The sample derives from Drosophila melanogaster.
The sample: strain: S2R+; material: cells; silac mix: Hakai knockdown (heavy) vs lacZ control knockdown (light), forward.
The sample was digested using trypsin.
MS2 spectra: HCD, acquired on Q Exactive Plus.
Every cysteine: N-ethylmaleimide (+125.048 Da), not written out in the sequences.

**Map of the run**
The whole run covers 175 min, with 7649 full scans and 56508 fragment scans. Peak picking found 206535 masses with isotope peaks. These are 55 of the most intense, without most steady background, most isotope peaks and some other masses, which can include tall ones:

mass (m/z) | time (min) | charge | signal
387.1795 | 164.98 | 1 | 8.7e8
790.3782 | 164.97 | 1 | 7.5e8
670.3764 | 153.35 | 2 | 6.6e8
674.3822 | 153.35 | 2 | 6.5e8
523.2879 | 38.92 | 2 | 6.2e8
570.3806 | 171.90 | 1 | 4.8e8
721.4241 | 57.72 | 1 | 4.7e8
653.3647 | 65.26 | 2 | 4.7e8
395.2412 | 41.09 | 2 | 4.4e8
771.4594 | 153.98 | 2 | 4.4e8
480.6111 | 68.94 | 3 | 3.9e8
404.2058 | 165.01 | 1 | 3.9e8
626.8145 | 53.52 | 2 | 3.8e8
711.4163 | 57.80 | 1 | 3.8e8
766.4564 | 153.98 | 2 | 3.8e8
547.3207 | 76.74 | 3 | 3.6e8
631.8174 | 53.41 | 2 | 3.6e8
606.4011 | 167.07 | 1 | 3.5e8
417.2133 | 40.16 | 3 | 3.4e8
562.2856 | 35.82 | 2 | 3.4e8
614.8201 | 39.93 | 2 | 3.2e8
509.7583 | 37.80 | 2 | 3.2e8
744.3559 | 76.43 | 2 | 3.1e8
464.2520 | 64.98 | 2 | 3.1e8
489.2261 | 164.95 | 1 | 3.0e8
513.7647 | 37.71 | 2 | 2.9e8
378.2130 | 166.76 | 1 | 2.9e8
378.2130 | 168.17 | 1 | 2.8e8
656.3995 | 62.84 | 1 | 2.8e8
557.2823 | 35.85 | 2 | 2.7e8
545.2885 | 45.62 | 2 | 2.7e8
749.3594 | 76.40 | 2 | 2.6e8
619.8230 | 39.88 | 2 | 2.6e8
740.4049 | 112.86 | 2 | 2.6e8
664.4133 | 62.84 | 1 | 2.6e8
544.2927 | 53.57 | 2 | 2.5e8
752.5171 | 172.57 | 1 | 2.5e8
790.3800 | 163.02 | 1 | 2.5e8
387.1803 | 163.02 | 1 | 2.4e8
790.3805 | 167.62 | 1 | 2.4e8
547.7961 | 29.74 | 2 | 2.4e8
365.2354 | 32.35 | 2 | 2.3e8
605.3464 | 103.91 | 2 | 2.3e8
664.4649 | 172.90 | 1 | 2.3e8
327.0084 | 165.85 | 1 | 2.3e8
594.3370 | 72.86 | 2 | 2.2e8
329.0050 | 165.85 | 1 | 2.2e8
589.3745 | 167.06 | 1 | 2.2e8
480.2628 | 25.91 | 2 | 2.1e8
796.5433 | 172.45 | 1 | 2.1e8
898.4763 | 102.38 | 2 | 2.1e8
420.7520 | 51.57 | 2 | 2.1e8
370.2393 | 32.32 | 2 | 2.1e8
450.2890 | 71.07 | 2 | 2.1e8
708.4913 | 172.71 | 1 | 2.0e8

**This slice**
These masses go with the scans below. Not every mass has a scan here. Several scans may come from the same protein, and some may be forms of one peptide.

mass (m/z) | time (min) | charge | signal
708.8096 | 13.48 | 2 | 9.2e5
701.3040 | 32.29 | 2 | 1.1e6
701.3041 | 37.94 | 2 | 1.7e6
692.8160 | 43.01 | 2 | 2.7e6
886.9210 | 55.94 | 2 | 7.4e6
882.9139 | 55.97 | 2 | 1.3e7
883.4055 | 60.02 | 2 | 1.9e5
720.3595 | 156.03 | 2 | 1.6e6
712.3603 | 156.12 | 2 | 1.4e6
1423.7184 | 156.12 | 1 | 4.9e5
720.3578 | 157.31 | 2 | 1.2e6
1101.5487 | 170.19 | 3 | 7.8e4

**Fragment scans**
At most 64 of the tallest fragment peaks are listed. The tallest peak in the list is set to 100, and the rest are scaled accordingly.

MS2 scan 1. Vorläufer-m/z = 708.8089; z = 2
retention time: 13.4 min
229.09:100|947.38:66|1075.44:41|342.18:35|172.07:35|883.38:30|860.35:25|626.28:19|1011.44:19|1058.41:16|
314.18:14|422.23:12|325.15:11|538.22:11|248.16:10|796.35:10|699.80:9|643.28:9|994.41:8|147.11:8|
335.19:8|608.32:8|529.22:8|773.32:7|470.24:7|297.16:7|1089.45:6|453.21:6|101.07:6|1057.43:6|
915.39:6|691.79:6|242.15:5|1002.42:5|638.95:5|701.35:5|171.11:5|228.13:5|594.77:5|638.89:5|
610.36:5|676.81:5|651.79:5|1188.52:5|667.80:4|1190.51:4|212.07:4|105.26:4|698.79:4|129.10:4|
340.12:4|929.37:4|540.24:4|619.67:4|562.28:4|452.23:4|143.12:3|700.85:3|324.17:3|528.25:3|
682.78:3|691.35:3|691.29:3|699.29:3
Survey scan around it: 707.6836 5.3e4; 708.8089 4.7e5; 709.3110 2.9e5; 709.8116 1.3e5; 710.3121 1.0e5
Best candidate: NGGLQSSM[+15.9949]GM[+15.9949]SSTK [99%]
Source protein: Stromal interaction molecule homolog (Stim, P83094)
Fragment ions: imm. Q 101.07, y(1)-H2O 129.10, GL-CO internal 143.12, y(1) 147.11, GL internal 171.11, b(2) 172.07, b(3)-NH3 212.07, GGL internal 228.13, b(3) 229.09, LQ internal 242.15, y(2) 248.16, a(4) 314.18, b(4)-H2O 324.17, b(4)-NH3 325.15, y(3) 335.19, b(4) 342.18, y(4) 422.23, b(5)-H2O 452.23, b(5)-NH3 453.21, b(5) 470.24, y(10)-H2O^2 529.22, y(10)^2 538.22, b(6)-NH3 540.24, y(6)-CH4SO 562.28, y(11)^2 594.77, y(6) 626.28, y(13)-NH3^2 643.28, y(13)^2 651.79, parent-CH4SO^2 676.81, parent-H2O^2 699.80, y(7) 773.32, y(8)-CH4SO 796.35, y(8) 860.35, y(9)-CH4SO 883.38, y(9)-H2O 929.37, y(9) 947.38, y(10)-CH4SO 1011.44, y(10)-H2O 1057.43, y(10)-NH3 1058.41, y(10) 1075.44, y(11) 1188.52

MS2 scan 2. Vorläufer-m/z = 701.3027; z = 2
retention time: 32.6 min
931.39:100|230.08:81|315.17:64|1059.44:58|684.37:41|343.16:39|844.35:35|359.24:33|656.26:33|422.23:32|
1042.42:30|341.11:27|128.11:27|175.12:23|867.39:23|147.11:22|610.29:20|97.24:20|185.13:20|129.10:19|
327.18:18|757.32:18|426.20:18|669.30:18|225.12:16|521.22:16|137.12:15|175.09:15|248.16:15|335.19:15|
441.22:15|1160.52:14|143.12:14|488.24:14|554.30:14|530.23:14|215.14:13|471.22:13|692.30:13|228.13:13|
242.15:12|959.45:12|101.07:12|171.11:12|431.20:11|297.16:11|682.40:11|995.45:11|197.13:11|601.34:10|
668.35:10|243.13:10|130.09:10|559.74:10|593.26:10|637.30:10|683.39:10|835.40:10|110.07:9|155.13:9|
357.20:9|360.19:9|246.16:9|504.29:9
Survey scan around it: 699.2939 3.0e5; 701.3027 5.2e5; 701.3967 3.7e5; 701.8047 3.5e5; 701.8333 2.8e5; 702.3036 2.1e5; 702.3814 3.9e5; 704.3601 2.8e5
Against scan 1, this peptide measures about 15.01 Da lighter. Shared peaks include scan 1's y(1), y(2), y(3) and y(4).
Best candidate: N[+0.9840]GGLQSSM[+15.9949]GMSSTK [95%]
Source protein: Stromal interaction molecule homolog (Stim, P83094)
Fragment ions: imm. Q 101.07, y(1)-H2O 129.10, y(1)-NH3 130.09, GL-CO internal 143.12, y(1) 147.11, GL internal 171.11, GGL internal 228.13, b(3) 230.08, LQ internal 242.15, y(2) 248.16, a(4) 315.17, y(3) 335.19, b(4) 343.16, y(4) 422.23, b(5) 471.22, y(10)-H2O^2 521.22, y(10)^2 530.23, y(6)-NH3 593.26, y(6) 610.29, parent-CH4SO^2 669.30, parent-H2O^2 692.30, y(7) 757.32, y(8) 844.35, y(9)-CH4SO 867.39, y(9) 931.39, y(10)-CH4SO 995.45, y(10)-NH3 1042.42, y(10) 1059.44

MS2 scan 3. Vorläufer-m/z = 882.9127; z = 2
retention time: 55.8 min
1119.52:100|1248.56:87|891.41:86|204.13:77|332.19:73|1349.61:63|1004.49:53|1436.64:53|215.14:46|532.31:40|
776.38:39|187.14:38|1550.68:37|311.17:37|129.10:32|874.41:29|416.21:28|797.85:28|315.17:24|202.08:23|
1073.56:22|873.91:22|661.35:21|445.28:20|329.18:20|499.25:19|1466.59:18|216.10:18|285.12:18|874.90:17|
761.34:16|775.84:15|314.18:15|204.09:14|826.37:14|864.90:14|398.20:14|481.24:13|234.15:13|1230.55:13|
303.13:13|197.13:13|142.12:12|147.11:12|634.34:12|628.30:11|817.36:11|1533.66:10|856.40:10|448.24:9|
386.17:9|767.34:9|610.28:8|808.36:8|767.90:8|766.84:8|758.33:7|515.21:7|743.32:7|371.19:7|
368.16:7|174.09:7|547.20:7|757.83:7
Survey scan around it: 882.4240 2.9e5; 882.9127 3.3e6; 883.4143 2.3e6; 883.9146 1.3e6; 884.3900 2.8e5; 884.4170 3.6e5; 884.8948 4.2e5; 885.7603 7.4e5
Best candidate: ITNSTEDLDDESIQGK [99%]
Source protein: Stromal interaction molecule homolog (Stim, P83094)
Fragment ions: y(1)-H2O 129.10, y(1) 147.11, NS-CO internal 174.09, a(2) 187.14, b(2)-H2O 197.13, NS internal 202.08, y(2) 204.13, b(2) 215.14, TN internal 216.10, TNS-H2O internal 285.12, TNS internal 303.13, b(3)-H2O 311.17, y(3)-H2O 314.18, y(3)-NH3 315.17, b(3) 329.18, y(3) 332.19, b(4)-H2O 398.20, b(4) 416.21, y(4) 445.28, b(5)-H2O 499.25, y(5) 532.31, b(6)-H2O 628.30, y(6) 661.35, b(7)-H2O 743.32, b(7) 761.34, y(14)-H2O^2 766.84, y(14)-NH3^2 767.34, y(14)^2 775.84, y(7) 776.38, y(15)-H2O^2 817.36, y(15)^2 826.37, parent-H2O^2 873.91, parent-H2O^2 13C 874.41, y(8) 891.41, y(9) 1004.49, y(10) 1119.52, y(11)-H2O 1230.55, y(11) 1248.56, y(12) 1349.61, y(13) 1436.64, y(14)-NH3 1533.66, y(14) 1550.68

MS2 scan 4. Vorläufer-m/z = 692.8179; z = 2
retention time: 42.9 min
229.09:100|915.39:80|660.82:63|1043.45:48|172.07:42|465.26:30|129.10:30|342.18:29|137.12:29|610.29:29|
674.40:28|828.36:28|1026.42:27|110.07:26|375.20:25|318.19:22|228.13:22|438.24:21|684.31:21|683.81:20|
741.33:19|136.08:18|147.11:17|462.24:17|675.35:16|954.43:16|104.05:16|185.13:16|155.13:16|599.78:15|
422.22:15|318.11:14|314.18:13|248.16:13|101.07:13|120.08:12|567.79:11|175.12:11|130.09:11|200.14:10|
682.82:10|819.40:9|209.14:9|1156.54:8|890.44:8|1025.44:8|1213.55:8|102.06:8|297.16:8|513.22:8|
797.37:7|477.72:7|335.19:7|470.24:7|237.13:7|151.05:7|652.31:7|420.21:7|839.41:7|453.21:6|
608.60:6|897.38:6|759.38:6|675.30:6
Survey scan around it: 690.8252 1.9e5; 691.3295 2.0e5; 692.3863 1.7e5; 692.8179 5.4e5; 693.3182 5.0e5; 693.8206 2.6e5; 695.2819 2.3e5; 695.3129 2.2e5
Against scan 1, the neutral mass is about 31.98 Da lighter. Recurring here: that scan's b(2), b(3), b(4), b(5), y(1), y(2), y(3) and y(4). Moved by the same mass: scan 1's y(7) to 741.33, y(8) to 828.36, y(9) to 915.39, y(10) to 1043.45, y(11) to 1156.54.
Best candidate: NGGLQSSMGMSSTK [99%]
Source protein: Stromal interaction molecule homolog (Stim, P83094)
Fragment ions: imm. Q 101.07, imm. M 104.05, y(1)-H2O 129.10, y(1)-NH3 130.09, y(1) 147.11, b(2) 172.07, GGL internal 228.13, b(3) 229.09, y(2) 248.16, a(4) 314.18, y(3) 335.19, b(4) 342.18, y(4) 422.22, b(5)-NH3 453.21, b(5) 470.24, y(10)-H2O^2 513.22, y(6) 610.29, parent-H2O^2 683.81, parent-H2O^2 13C 684.31, y(7) 741.33, y(8) 828.36, y(9)-H2O 897.38, y(9) 915.39, y(10)-H2O 1025.44, y(10)-NH3 1026.42, y(10) 1043.45, y(11) 1156.54, y(12) 1213.55

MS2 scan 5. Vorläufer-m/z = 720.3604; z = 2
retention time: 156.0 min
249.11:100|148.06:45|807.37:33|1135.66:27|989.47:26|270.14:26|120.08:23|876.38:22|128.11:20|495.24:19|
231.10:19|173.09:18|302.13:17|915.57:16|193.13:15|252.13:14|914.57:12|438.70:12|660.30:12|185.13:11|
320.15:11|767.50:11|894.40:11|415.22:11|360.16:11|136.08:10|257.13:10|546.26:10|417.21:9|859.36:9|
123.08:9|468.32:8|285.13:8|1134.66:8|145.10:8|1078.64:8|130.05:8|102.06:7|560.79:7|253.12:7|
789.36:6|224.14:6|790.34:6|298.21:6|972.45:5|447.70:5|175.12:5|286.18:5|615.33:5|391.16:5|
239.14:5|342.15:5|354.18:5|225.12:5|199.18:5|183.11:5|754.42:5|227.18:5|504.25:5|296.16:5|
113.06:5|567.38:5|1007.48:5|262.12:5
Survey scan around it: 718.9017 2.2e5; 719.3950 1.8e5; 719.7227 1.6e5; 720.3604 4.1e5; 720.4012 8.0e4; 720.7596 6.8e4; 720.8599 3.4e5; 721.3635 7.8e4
Best candidate: [+42.0106]-LNFENFSLLATE [35%]; another sequence or form [65%]
Source protein: Stromal interaction molecule homolog (Stim, P83094), if the peptide is right
Fragment ions: imm. E 102.06, imm. F 120.08, a(1) 128.11, y(1)-H2O 130.05, AT-CO internal 145.10, y(1) 148.06, AT internal 173.09, LA internal 185.13, LL-CO internal 199.18, LL internal 227.18, y(2)-H2O 231.10, y(2) 249.11, b(2)-H2O 252.13, b(2)-NH3 253.12, NF internal 262.12, b(2) 270.14, LAT internal 286.18, LLA internal 298.21, y(3)-H2O 302.13, y(3) 320.15, NFE internal 391.16, y(4)-H2O 415.22, b(3) 417.21, b(4) 546.26, y(6)-H2O 615.33, b(5) 660.30, b(6)-H2O 789.36, b(6)-NH3 790.34, b(6) 807.37, b(7)-H2O 876.38, b(7) 894.40, b(8)-H2O 989.47, b(8) 1007.48

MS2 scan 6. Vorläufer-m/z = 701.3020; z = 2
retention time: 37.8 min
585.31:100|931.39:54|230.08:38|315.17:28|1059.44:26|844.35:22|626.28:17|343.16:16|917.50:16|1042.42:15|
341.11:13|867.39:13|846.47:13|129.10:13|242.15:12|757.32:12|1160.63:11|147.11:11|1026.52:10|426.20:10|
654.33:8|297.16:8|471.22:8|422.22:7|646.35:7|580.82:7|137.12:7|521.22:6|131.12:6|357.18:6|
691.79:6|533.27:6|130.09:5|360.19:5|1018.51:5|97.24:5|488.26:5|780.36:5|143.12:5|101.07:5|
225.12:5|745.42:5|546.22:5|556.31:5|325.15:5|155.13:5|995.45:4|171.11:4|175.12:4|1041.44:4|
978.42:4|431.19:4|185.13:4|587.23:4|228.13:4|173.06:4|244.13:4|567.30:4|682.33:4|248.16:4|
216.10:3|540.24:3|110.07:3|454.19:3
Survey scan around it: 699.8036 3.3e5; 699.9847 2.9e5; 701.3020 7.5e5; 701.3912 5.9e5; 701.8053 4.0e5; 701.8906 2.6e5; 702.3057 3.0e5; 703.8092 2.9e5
Same precursor as scan 2, but 5 min later. A modification may sit on another residue here, which would move the fragments between the two sites. The peaks in common include that scan's b(5), y(1), y(2), y(4), y(7), y(8), y(9) and y(10).
Best candidate: N[+0.9840]GGLQSSMGM[+15.9949]SSTK [98%]
Source protein: Stromal interaction molecule homolog (Stim, P83094)
Fragment ions: imm. Q 101.07, y(1)-H2O 129.10, y(1)-NH3 130.09, y(1) 147.11, b(2) 173.06, GGL internal 228.13, b(3) 230.08, y(2) 248.16, a(4) 315.17, b(4)-H2O 325.15, b(4) 343.16, y(4) 422.22, b(5)-NH3 454.19, b(5) 471.22, y(10)-H2O^2 521.22, b(6)-H2O 540.24, y(6) 626.28, y(7) 757.32, y(8)-CH4SO 780.36, y(8) 844.35, y(9)-CH4SO 867.39, y(9) 931.39, y(10)-CH4SO 995.45, y(10)-H2O 1041.44, y(10)-NH3 1042.42, y(10) 1059.44

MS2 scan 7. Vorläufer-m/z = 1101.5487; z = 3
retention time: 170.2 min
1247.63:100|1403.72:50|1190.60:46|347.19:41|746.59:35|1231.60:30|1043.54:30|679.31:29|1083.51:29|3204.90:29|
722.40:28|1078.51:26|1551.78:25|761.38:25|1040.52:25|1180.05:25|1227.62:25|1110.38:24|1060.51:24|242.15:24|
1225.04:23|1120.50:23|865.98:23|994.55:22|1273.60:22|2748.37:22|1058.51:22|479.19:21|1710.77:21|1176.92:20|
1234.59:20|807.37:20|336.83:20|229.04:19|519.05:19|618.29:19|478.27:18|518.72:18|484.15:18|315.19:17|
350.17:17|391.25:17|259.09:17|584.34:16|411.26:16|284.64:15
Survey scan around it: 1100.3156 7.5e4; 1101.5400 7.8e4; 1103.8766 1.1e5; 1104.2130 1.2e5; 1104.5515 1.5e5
Best candidate: not identified

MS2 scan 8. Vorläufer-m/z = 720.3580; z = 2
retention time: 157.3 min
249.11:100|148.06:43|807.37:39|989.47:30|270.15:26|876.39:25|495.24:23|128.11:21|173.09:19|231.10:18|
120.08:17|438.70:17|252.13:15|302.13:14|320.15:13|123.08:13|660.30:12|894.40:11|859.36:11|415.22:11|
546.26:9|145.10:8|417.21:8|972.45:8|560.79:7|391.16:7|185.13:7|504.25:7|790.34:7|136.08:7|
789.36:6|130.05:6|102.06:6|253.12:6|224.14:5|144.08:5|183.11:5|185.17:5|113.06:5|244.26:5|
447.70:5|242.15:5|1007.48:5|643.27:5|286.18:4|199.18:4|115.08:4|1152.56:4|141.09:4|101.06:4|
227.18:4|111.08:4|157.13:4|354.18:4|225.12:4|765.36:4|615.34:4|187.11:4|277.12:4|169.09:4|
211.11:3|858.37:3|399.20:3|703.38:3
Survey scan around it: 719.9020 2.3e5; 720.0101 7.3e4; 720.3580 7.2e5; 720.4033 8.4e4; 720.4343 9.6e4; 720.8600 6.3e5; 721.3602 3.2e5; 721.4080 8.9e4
Best candidate: [+42.0106]-LNFENFSLLATE [50%]; another sequence or form [50%]
Source protein: Stromal interaction molecule homolog (Stim, P83094), if the peptide is right
Fragment ions: imm. E 102.06, imm. F 120.08, a(1) 128.11, y(1)-H2O 130.05, AT-CO internal 145.10, y(1) 148.06, LA-CO internal 157.13, AT internal 173.09, LA internal 185.13, LL-CO internal 199.18, LL internal 227.18, y(2)-H2O 231.10, a(2) 242.15, y(2) 249.11, b(2)-H2O 252.13, b(2)-NH3 253.12, b(2) 270.15, FE internal 277.12, LAT internal 286.18, y(3)-H2O 302.13, y(3) 320.15, NFE internal 391.16, b(3)-H2O 399.20, y(4)-H2O 415.22, b(3) 417.21, b(4) 546.26, y(6)-H2O 615.34, b(5)-NH3 643.27, b(5) 660.30, b(6)-H2O 789.36, b(6)-NH3 790.34, b(6) 807.37, b(7)-H2O 876.39, b(7) 894.40, b(8)-H2O 989.47, b(8) 1007.48, y(10)-H2O 1152.56

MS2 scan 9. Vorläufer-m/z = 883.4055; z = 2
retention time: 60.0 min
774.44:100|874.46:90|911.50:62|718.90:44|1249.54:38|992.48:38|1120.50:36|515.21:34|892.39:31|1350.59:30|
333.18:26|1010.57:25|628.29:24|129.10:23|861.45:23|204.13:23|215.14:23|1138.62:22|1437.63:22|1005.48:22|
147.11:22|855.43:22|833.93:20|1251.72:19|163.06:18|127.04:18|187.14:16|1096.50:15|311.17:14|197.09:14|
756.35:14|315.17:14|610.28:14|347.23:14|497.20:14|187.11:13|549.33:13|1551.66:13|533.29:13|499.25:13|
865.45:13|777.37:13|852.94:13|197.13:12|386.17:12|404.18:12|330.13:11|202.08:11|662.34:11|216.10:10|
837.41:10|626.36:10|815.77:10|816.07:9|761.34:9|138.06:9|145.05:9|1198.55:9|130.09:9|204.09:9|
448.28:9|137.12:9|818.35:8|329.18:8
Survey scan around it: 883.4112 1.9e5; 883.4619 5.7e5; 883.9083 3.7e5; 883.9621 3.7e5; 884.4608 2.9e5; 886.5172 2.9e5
Against scan 3, the neutral mass is about 0.99 Da heavier. Shared peaks include that scan's b(2), b(3), b(7), y(1) and y(2). Shifted by that mass: scan 3's y(3) to 333.18, y(5) to 533.29, y(6) to 662.34, y(7) to 777.37, y(8) to 892.39.
Best candidate: ITNSTEDLDDESIQ[+0.9840]GK [99%]
Source protein: Stromal interaction molecule homolog (Stim, P83094)
Fragment ions: y(1)-H2O 129.10, y(1)-NH3 130.09, y(1) 147.11, y(2)-NH3 187.11, a(2) 187.14, b(2)-H2O 197.13, y(2) 204.13, b(2) 215.14, b(3)-H2O 311.17, y(3)-H2O 315.17, b(3) 329.18, y(3) 333.18, TNST internal 404.18, b(5)-H2O 499.25, y(5) 533.29, b(6)-H2O 628.29, y(6) 662.34, b(7) 761.34, y(7) 777.37, y(15)-NH3^2 818.35, y(8) 892.39, y(9) 1005.48, y(10) 1120.50, y(11) 1249.54, y(12) 1350.59, y(13) 1437.63, y(14) 1551.66

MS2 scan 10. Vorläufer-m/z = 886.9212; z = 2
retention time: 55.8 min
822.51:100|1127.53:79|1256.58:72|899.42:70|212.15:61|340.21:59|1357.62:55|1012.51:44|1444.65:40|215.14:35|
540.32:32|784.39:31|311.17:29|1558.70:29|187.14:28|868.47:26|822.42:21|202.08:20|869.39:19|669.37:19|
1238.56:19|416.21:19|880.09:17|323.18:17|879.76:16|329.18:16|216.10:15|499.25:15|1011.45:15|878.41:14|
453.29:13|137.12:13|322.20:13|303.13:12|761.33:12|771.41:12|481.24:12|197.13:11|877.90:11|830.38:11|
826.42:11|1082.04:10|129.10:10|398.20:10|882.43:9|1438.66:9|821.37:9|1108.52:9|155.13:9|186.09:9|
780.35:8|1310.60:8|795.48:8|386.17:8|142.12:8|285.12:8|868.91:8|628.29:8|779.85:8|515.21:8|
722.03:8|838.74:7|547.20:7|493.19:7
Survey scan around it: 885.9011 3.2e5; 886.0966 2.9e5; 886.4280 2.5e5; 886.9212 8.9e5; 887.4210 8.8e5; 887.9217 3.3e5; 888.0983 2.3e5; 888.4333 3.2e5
Against scan 3, the neutral mass is about 8.02 Da heavier. Shared peaks include that scan's b(2), b(3), b(4) and b(7). Moved by the same mass: scan 3's y(1) to 155.13, y(2) to 212.15, y(3) to 340.21, y(4) to 453.29, y(5) to 540.32.
Best candidate: ITNSTEDLDDESIQGK[+8.0142] [99%]
Source protein: Stromal interaction molecule homolog (Stim, P83094)
Fragment ions: y(1)-H2O 137.12, y(1) 155.13, QG internal 186.09, a(2) 187.14, b(2)-H2O 197.13, NS internal 202.08, y(2) 212.15, b(2) 215.14, TN internal 216.10, TNS-H2O internal 285.12, TNS internal 303.13, b(3)-H2O 311.17, y(3)-H2O 322.20, y(3)-NH3 323.18, b(3) 329.18, y(3) 340.21, b(4)-H2O 398.20, b(4) 416.21, y(4) 453.29, b(5)-H2O 499.25, y(5) 540.32, b(6)-H2O 628.29, y(6) 669.37, b(7) 761.33, y(14)^2 779.85, y(14)^2 13C 780.35, y(7) 784.39, y(15)-H2O^2 821.37, y(15)^2 830.38, parent-NH3^2 878.41, y(8) 899.42, y(9) 1012.51, y(10) 1127.53, y(11)-H2O 1238.56, y(11) 1256.58, y(12) 1357.62, y(13) 1444.65, y(14) 1558.70

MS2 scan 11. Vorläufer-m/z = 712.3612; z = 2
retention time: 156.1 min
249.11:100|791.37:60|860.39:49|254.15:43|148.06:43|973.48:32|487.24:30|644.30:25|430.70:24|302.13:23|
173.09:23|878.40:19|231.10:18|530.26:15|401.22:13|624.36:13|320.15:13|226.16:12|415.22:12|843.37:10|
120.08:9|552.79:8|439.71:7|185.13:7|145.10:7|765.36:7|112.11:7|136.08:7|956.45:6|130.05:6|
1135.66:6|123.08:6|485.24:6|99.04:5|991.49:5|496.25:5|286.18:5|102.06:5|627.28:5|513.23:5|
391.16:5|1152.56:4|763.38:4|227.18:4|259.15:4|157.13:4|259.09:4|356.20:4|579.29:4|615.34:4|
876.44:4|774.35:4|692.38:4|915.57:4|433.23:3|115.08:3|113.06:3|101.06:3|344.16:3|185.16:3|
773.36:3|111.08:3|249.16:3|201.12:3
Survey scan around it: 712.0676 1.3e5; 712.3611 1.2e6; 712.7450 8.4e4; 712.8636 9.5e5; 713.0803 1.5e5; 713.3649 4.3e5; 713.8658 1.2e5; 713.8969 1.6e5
Best candidate: [+26.0157]-LNFENFSLLATE [85%]; another sequence or form [15%]
Source protein: Stromal interaction molecule homolog (Stim, P83094)
Fragment ions: imm. E 102.06, a(1) 112.11, imm. F 120.08, y(1)-H2O 130.05, AT-CO internal 145.10, y(1) 148.06, LA-CO internal 157.13, AT internal 173.09, LA internal 185.13, SL internal 201.12, a(2) 226.16, LL internal 227.18, y(2)-H2O 231.10, y(2) 249.11, b(2) 254.15, LAT internal 286.18, y(3)-H2O 302.13, y(3) 320.15, NFE internal 391.16, b(3) 401.22, y(4)-H2O 415.22, y(4) 433.23, b(4)-NH3 513.23, b(4) 530.26, y(6)-H2O 615.34, b(5)-NH3 627.28, b(5) 644.30, a(6) 763.38, b(6)-H2O 773.36, b(6)-NH3 774.35, b(6) 791.37, b(7)-H2O 860.39, y(8)-H2O 876.44, b(7) 878.40, b(8)-H2O 973.48, b(8) 991.49, y(10)-H2O 1152.56

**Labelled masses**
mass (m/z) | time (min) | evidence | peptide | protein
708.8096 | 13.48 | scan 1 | NGGLQSSM[+15.9949]GM[+15.9949]SSTK | Stim
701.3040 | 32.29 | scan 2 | N[+0.9840]GGLQSSM[+15.9949]GMSSTK | Stim
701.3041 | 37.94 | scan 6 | N[+0.9840]GGLQSSMGM[+15.9949]SSTK | Stim
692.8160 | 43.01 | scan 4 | NGGLQSSMGMSSTK | Stim
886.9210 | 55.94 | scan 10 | ITNSTEDLDDESIQGK[+8.0142] | Stim
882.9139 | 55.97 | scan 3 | ITNSTEDLDDESIQGK | Stim
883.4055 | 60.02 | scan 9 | ITNSTEDLDDESIQ[+0.9840]GK | Stim
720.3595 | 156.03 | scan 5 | [+42.0106]-LNFENFSLLATE (only a guess) | Stim, if the peptide is right
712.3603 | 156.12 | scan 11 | [+26.0157]-LNFENFSLLATE | Stim
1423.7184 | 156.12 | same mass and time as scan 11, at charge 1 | [+26.0157]-LNFENFSLLATE | Stim
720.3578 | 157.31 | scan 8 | [+42.0106]-LNFENFSLLATE (uncertain) | Stim, if the peptide is right
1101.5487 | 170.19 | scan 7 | not assigned | -

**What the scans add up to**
- Scans 1, 2, 3, 4, 6, 9, 10 and 11: 3 peptides of Stromal interaction molecule homolog (Stim, P83094). These scans cover residues 524-537 and 543-570 of its 570 residues. Scans 5 and 8 may belong here too.